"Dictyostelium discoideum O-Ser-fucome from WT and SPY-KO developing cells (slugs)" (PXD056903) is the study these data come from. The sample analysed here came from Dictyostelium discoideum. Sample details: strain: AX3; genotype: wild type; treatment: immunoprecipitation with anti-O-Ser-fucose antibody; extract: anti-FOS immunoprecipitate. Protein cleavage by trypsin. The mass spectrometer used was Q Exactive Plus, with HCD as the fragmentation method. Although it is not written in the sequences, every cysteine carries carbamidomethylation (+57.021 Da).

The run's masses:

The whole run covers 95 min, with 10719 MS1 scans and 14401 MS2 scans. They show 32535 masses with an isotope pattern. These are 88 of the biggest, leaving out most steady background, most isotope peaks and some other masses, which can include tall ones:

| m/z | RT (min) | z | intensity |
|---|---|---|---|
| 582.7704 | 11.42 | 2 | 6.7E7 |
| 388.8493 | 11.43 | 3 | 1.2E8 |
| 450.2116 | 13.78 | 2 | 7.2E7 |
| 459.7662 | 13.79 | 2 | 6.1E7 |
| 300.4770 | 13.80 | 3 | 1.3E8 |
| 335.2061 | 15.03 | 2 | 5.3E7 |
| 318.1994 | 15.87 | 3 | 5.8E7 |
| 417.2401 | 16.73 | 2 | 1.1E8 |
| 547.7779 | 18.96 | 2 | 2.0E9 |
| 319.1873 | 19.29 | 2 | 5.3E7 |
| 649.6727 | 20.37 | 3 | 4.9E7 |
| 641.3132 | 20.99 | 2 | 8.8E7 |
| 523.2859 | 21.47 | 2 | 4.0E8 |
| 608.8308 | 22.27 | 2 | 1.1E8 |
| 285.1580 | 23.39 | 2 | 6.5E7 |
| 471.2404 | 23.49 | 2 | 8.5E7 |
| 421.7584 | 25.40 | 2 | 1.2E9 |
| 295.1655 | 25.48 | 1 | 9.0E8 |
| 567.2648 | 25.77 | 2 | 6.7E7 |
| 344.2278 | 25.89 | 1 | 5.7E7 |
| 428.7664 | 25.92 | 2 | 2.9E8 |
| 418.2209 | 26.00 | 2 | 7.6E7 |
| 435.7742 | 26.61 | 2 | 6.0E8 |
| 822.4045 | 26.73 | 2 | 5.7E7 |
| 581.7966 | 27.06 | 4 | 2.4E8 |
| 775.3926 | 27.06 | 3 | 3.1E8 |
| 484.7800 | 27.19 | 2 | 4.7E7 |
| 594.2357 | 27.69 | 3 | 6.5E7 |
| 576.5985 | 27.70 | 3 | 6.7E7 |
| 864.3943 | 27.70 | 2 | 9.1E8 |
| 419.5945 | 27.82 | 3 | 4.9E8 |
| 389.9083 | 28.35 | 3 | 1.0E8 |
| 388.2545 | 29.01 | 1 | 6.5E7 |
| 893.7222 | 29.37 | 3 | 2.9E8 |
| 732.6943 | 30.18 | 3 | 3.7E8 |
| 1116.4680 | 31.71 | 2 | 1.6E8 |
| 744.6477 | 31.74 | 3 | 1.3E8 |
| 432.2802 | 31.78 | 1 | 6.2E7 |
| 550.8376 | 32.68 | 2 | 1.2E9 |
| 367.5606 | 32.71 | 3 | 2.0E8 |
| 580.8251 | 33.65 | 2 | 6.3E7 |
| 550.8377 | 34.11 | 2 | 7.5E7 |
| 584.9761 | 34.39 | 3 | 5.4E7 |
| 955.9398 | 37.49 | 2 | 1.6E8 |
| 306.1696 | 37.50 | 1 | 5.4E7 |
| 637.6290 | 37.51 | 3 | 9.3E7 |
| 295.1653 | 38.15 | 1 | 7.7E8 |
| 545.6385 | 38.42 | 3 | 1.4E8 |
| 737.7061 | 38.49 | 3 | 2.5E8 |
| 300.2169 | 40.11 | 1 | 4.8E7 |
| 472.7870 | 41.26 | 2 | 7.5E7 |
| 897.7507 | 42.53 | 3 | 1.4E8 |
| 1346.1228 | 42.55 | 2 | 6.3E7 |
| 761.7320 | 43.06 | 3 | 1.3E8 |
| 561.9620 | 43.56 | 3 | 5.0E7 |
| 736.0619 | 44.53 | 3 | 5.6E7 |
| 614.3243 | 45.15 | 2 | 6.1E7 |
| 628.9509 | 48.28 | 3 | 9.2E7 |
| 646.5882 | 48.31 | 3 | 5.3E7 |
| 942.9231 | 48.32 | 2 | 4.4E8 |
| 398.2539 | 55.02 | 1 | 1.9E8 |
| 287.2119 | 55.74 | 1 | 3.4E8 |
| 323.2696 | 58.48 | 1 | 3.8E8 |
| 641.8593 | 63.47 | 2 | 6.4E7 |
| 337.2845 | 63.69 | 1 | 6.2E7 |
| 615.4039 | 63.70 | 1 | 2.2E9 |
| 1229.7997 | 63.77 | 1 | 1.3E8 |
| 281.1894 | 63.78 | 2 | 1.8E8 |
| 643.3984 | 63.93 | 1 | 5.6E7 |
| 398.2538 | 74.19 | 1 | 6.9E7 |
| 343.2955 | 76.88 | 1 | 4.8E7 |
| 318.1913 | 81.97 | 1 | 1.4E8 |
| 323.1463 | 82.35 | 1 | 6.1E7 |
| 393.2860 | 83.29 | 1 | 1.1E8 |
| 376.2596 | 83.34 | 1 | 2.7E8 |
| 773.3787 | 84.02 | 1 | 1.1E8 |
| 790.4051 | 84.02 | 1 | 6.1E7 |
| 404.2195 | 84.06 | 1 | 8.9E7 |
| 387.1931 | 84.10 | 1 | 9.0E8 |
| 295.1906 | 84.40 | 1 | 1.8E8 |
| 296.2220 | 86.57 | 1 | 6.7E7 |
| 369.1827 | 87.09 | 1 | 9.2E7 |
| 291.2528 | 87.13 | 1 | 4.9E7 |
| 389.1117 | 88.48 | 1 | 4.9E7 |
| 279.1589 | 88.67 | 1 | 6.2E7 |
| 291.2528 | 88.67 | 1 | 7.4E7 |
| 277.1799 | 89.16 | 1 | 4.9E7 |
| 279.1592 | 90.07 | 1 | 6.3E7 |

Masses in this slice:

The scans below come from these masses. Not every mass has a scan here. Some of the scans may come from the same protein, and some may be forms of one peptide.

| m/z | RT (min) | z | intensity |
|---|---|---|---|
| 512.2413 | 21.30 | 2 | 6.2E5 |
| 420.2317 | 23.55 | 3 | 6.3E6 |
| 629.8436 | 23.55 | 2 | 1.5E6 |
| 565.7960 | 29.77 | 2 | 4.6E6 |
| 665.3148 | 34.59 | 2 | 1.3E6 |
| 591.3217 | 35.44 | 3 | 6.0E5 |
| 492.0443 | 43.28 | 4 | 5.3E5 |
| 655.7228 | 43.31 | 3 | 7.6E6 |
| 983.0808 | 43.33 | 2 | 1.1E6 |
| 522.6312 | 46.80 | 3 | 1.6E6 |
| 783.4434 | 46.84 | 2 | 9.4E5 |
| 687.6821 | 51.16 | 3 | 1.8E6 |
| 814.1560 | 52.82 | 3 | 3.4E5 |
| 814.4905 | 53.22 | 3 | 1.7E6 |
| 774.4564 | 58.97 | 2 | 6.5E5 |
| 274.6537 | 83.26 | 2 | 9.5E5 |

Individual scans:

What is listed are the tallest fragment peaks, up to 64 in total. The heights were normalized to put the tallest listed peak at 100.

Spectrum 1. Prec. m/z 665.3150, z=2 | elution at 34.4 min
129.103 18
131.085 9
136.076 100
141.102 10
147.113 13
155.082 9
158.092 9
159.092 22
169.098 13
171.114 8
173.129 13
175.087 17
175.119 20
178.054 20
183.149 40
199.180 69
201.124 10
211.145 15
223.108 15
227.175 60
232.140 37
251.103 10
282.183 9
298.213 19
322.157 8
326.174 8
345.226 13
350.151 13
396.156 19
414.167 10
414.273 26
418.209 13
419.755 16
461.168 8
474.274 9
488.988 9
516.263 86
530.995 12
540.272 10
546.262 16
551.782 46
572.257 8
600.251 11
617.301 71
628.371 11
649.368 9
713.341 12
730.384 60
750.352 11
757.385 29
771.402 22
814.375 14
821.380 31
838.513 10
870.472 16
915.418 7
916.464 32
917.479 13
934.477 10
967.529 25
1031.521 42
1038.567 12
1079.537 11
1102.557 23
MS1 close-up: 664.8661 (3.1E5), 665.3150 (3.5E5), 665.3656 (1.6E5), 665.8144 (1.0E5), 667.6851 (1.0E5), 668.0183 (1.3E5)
Match: YSYWIAQADGR (near certain)
From: Transportin (tnpo, Q55CQ7)
Marked peaks: 175.119: y1 | 232.140: y2 | 418.209: y4 | 546.262: y5 | 617.301: y6 | 730.384: y7 | 916.464: y8 | 1079.537: y9 | 540.272: y9^2 | 251.103: b2 | 414.167: b3 | 600.251: b4 | 713.341: b5 | 158.092: y1-NH3 | 396.156: b3-H2O | 223.108: a2 | 136.076: Imm-Y | 159.092: Imm-W

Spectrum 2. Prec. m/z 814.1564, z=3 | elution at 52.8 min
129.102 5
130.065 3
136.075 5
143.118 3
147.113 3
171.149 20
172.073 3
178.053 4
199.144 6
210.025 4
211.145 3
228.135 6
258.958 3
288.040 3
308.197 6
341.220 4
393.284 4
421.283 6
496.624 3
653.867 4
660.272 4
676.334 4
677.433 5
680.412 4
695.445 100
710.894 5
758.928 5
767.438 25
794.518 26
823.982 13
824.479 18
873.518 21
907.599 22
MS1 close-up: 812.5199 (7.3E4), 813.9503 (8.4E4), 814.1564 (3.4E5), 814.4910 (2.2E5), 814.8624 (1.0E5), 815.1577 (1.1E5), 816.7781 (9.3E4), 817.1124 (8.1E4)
Match: VVGNELNKPELINILVPPLLQK (very likely)
From: Transportin (tnpo, Q55CQ7)
Marked peaks: 147.113: y1 | 695.445: y6 | 794.518: y7 | 907.599: y8 | 199.144: b2 | 653.867: b12^2 | 710.894: b13^2 | 767.438: b14^2 | 823.982: b15^2 | 873.518: b16^2 | 129.102: y1-H2O | 758.928: b14-NH3^2 | 171.149: a2 | 172.073: internal-GN | 211.145: internal-PL | 228.135: internal-LN | 308.197: internal-PPL | 341.220: internal-LIN | 421.283: internal-PPLL | 824.479: b15^2 M+1

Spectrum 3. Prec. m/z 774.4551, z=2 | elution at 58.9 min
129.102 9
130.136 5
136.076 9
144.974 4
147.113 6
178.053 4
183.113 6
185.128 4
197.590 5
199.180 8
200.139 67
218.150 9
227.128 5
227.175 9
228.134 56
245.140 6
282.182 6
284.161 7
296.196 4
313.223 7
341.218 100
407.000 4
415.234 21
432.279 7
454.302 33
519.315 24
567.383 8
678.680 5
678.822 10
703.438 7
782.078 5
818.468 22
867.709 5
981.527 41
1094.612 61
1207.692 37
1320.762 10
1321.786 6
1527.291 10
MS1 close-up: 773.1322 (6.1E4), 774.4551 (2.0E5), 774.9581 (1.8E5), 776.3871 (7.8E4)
Match: NLLILYDAISTLAK (near certain)
From: Transportin (tnpo, Q55CQ7)
Marked peaks: 147.113: y1 | 218.150: y2 | 432.279: y4 | 519.315: y5 | 703.438: y7 | 818.468: y8 | 981.527: y9 | 1094.612: y10 | 1207.692: y11 | 1320.762: y12 | 228.134: b2 | 341.218: b3 | 454.302: b4 | 567.383: b5 | 129.102: y1-H2O | 200.139: a2 | 313.223: a3 | 185.128: internal-AI | 199.180: internal-LL-CO | 227.175: internal-LL | 136.076: Imm-Y

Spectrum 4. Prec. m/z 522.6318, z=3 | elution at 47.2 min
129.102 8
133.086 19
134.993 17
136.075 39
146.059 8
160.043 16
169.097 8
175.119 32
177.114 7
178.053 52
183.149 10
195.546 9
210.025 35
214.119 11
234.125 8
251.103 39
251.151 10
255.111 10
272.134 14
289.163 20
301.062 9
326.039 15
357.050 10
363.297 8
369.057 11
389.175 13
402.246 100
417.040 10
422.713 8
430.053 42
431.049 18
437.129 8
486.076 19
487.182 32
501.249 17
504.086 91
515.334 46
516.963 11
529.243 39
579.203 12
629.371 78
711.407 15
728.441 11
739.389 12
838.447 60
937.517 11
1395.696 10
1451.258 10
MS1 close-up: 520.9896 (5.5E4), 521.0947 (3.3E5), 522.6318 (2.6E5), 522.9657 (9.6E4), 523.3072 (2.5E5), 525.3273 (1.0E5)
Match: DYLHPLVVNLLNR (near certain)
From: Transportin (tnpo, Q55CQ7)
Marked peaks: 175.119: y1 | 289.163: y2 | 402.246: y3 | 515.334: y4 | 629.371: y5 | 728.441: y6 | 529.243: b4 | 838.447: b7 | 937.517: b8 | 272.134: y2-NH3 | 251.103: a2 | 501.249: a4 | 516.963: prec-NH3^3 | 214.119: internal-VN | 251.151: internal-LH | 136.075: Imm-Y

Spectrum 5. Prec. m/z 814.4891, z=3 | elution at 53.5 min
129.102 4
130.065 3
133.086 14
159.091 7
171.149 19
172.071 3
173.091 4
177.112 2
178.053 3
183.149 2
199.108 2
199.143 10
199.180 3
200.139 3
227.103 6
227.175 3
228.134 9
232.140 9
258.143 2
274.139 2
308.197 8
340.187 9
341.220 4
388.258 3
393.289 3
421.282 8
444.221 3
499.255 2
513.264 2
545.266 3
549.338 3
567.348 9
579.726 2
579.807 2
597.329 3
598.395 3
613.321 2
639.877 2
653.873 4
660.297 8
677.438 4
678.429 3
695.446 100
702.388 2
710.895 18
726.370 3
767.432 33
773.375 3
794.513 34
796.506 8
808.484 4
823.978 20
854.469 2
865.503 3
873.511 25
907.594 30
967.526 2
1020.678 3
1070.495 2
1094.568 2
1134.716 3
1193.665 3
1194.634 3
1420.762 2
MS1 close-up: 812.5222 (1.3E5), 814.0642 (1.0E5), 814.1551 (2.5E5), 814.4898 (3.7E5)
Match: VVGNELNKPELINILVPPLLQK with an M+1 precursor (near certain)
From: Transportin (tnpo, Q55CQ7)
Marked peaks: 388.258: y3 | 598.395: y5 | 695.446: y6 | 794.513: y7 | 907.594: y8 | 1020.678: y9 | 1134.716: y10 | 199.143: b2 | 499.255: b5 | 726.370: b7 | 854.469: b8 | 1193.665: b11 | 597.329: b11^2 | 653.873: b12^2 | 1420.762: b13 | 710.895: b13^2 | 767.432: b14^2 | 823.978: b15^2 | 873.511: b16^2 | 129.102: y1-H2O | 258.143: y2-NH3 | 678.429: y6-NH3 | 702.388: b13-NH3^2 | 171.149: a2 | 808.484: prec-NH3^3 | 172.071: internal-GN | 199.108: internal-PE-CO | 199.180: internal-LI-CO | 200.139: internal-LN-CO | 227.103: internal-PE | 227.175: internal-LI | 228.134: internal-LN | 308.197: internal-PPL | 340.187: internal-PEL | 341.220: internal-LIN | 421.282: internal-PPLL | 549.338: internal-PPLLQ

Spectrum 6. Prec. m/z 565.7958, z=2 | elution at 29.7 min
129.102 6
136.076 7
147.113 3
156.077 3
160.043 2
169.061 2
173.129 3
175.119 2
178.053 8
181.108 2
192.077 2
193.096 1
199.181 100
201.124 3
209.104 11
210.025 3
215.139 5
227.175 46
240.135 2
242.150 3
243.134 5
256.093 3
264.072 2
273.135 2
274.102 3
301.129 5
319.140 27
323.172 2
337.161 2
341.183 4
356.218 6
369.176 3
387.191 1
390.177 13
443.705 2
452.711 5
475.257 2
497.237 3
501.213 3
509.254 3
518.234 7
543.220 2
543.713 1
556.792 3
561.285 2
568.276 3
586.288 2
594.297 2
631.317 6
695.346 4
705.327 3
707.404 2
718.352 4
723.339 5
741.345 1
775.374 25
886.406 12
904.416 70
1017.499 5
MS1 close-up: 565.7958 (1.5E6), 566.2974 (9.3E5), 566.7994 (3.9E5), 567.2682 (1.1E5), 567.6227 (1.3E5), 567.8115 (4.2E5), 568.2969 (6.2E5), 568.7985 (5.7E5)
Match: LIEGSLQAHY (near certain)
From: Transportin (tnpo, Q55CQ7)
Marked peaks: 319.140: y2 | 390.177: y3 | 518.234: y4 | 631.317: y5 | 718.352: y6 | 775.374: y7 | 904.416: y8 | 452.711: y8^2 | 1017.499: y9 | 509.254: y9^2 | 227.175: b2 | 356.218: b3 | 475.257: b9^2 | 301.129: y2-H2O | 501.213: y4-NH3 | 886.406: y8-H2O | 443.705: y8-H2O^2 | 199.181: a2 | 556.792: prec-H2O^2 | 173.129: internal-SL-CO | 181.108: internal-AH-CO | 201.124: internal-SL | 209.104: internal-AH | 215.139: internal-IE-CO | 242.150: internal-LQ | 243.134: internal-IE | 256.093: internal-EGS-H2O | 274.102: internal-EGS | 337.161: internal-QAH | 136.076: Imm-Y

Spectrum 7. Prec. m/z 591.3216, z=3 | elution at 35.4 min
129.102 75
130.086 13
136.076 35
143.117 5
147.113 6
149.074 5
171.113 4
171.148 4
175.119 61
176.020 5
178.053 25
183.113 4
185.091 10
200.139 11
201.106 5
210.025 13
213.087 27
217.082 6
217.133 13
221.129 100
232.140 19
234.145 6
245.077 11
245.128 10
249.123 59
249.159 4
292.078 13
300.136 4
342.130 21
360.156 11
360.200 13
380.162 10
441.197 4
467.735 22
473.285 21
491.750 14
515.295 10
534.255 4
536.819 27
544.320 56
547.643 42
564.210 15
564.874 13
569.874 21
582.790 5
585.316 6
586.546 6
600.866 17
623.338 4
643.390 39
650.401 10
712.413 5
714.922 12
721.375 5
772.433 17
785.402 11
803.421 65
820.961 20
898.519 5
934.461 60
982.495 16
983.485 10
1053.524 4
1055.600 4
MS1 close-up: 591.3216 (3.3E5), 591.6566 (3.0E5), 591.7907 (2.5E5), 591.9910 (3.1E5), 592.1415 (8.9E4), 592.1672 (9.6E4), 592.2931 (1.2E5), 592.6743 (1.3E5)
Match: MPDEVKPFVVAIRDR (near certain)
From: Transportin (tnpo, Q55CQ7)
Marked peaks: 175.119: y1 | 536.819: y9^2 | 600.866: y10^2 | 650.401: y11^2 | 714.922: y12^2 | 772.433: y13^2 | 515.295: y13^3 | 820.961: y14^2 | 547.643: y14^3 | 712.413: y6-NH3 | 1055.600: y9-NH3 | 201.106: a2 | 585.316: prec-H2O^3
Another precursor seems to contribute: TFMCVALQGR [z=2] - 232.140: y2 | 249.123: b2 | 360.200: y3 | 380.162: b3 | 473.285: y4 | 544.320: y5 | 643.390: y6 | 803.421: y7 | 934.461: y8

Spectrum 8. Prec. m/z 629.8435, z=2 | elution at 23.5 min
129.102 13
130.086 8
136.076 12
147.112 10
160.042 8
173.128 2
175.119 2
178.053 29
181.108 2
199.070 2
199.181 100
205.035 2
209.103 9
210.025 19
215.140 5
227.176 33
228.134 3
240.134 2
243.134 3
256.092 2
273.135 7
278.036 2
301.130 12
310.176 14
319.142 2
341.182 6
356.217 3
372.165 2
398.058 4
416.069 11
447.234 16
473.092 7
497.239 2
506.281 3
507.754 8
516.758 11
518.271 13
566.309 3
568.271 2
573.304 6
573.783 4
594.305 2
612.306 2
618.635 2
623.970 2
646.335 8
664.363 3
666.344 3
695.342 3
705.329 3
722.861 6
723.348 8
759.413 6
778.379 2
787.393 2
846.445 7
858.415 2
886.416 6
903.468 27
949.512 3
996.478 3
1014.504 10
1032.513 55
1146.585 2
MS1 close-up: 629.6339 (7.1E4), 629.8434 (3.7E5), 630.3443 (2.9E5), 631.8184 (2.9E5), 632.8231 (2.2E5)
Compared with scan 6, the neutral mass is about 128.10 Da heavier. The peaks in common include scan 6's b2 and b3. Shifted by that mass: that scan's y2 to 447.234 (y3 here), y3 to 518.271 (y4 here), y4 to 646.335 (y5 here), y5 to 759.413 (y6 here), y6 to 846.445 (y7 here).
Match: LIEGSLQAHYK (near certain)
From: Transportin (tnpo, Q55CQ7)
Marked peaks: 147.112: y1 | 310.176: y2 | 447.234: y3 | 518.271: y4 | 646.335: y5 | 759.413: y6 | 846.445: y7 | 903.468: y8 | 1032.513: y9 | 516.758: y9^2 | 573.304: y10^2 | 227.176: b2 | 356.217: b3 | 949.512: b9 | 129.102: y1-H2O | 130.086: y1-NH3 | 1014.504: y9-H2O | 507.754: y9-H2O^2 | 199.181: a2 | 181.108: internal-AH-CO | 209.103: internal-AH | 215.140: internal-IE-CO | 243.134: internal-IE | 273.135: internal-HY-CO | 301.130: internal-HY | 372.165: internal-AHY | 136.076: Imm-Y

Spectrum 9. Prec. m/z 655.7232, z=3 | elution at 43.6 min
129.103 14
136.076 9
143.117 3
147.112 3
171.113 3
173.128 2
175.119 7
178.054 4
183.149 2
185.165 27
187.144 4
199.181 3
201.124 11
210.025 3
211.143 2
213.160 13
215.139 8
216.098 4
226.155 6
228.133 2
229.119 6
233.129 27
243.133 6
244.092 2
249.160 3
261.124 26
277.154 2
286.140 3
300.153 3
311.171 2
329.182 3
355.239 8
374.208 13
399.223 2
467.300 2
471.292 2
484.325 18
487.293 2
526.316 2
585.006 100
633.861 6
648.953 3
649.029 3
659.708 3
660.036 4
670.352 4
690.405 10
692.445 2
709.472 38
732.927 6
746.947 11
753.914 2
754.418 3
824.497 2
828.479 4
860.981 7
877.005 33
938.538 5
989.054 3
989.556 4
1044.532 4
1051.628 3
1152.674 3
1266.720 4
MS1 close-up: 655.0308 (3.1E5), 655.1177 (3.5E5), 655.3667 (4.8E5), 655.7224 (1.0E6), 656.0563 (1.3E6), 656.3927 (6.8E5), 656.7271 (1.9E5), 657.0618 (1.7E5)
Match: VIPYLINTLNDPKPLVR (near certain)
From: Transportin (tnpo, Q55CQ7)
Marked peaks: 175.119: y1 | 484.325: y4 | 709.472: y6 | 355.239: y6^2 | 824.497: y7 | 938.538: y8 | 1051.628: y9 | 526.316: y9^2 | 1152.674: y10 | 1266.720: y11 | 633.861: y11^2 | 690.405: y12^2 | 746.947: y13^2 | 828.479: y14^2 | 877.005: y15^2 | 585.006: y15^3 | 213.160: b2 | 467.300: y4-NH3 | 692.445: y6-NH3 | 185.165: a2 | 311.171: internal-INT-H2O | 329.182: internal-INT | 374.208: internal-IPY | 487.293: internal-IPYL | 136.076: Imm-Y

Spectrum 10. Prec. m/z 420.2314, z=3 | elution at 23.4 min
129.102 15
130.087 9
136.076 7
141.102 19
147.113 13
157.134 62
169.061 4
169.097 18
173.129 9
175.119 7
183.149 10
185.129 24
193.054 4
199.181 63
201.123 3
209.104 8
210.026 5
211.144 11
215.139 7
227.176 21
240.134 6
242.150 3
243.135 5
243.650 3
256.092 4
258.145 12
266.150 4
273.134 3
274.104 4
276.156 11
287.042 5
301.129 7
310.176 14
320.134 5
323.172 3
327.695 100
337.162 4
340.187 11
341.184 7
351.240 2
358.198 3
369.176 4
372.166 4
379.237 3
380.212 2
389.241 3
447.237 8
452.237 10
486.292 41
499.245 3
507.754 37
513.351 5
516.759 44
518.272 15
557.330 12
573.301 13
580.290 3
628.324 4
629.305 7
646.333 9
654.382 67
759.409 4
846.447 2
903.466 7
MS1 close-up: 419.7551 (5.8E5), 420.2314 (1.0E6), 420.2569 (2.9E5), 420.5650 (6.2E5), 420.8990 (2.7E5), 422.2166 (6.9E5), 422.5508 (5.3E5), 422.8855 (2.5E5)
Same neutral mass as scan 8, in a different charge state and at about the same time. Shared peaks include scan 8's y3, y4, y5, y6, y7, y8, y9^2 and y10^2.
Match: LIEGSLQAHYK (near certain)
From: Transportin (tnpo, Q55CQ7)
Marked peaks: 147.113: y1 | 310.176: y2 | 447.237: y3 | 518.272: y4 | 646.333: y5 | 759.409: y6 | 380.212: y6^2 | 846.447: y7 | 903.466: y8 | 452.237: y8^2 | 516.759: y9^2 | 573.301: y10^2 | 227.176: b2 | 129.102: y1-H2O | 130.087: y1-NH3 | 629.305: y5-NH3 | 507.754: y9-H2O^2 | 199.181: a2 | 240.134: internal-GSL-H2O | 256.092: internal-EGS-H2O | 258.145: internal-GSL | 274.104: internal-EGS | 337.162: internal-QAH | 372.166: internal-AHY | 136.076: Imm-Y

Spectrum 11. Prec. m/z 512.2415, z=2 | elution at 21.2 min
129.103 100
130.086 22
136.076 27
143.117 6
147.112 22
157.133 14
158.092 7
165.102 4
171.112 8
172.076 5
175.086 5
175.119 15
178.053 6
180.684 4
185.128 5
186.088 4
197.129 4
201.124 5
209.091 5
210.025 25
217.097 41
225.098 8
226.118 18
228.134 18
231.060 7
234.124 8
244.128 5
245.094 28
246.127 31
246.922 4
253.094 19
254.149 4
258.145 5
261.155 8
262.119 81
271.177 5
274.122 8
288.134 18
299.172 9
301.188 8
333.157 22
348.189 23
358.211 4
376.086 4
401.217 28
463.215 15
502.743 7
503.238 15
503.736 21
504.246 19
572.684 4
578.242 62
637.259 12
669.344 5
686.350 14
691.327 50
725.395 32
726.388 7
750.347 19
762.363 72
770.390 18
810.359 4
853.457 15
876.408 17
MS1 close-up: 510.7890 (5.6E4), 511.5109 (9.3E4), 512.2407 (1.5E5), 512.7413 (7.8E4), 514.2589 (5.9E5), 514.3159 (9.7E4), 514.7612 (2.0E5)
Match: FNALDDSNK (near certain)
From: Transportin (tnpo, Q55CQ7)
Marked peaks: 147.112: y1 | 261.155: y2 | 348.189: y3 | 463.215: y4 | 578.242: y5 | 691.327: y6 | 762.363: y7 | 876.408: y8 | 262.119: b2 | 333.157: b3 | 129.103: y1-H2O | 130.086: y1-NH3 | 244.128: y2-NH3 | 245.094: b2-NH3 | 234.124: a2 | 503.238: prec-H2O^2 | 157.133: internal-AL-CO | 158.092: internal-NA-CO | 185.128: internal-AL | 186.088: internal-NA | 231.060: internal-DD | 299.172: internal-NAL

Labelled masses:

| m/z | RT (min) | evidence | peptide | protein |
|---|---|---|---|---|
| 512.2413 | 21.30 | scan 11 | FNALDDSNK | tnpo |
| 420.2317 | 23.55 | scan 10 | LIEGSLQAHYK | tnpo |
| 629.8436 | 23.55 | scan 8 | LIEGSLQAHYK | tnpo |
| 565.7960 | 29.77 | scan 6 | LIEGSLQAHY | tnpo |
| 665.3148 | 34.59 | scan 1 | YSYWIAQADGR | tnpo |
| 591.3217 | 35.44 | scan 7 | MPDEVKPFVVAIRDR | tnpo |
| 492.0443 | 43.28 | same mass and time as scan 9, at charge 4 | VIPYLINTLNDPKPLVR | tnpo |
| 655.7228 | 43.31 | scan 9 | VIPYLINTLNDPKPLVR | tnpo |
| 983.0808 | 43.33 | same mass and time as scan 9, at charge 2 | VIPYLINTLNDPKPLVR | tnpo |
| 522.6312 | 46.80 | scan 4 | DYLHPLVVNLLNR | tnpo |
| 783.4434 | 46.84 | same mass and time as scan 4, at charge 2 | DYLHPLVVNLLNR | tnpo |
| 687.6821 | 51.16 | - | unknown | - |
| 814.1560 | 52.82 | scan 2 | VVGNELNKPELINILVPPLLQK | tnpo |
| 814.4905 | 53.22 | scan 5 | VVGNELNKPELINILVPPLLQK with an M+1 precursor | tnpo |
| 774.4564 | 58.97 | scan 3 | NLLILYDAISTLAK | tnpo |
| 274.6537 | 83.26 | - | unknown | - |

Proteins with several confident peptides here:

- Scans 1, 2, 3, 4, 5, 6, 7, 8, 9, 10 and 11: 9 peptides of Transportin (tnpo, Q55CQ7). These scans cover residues 473-489, 499-522, 571-615, 649-659 and 775-789 of its 931 residues.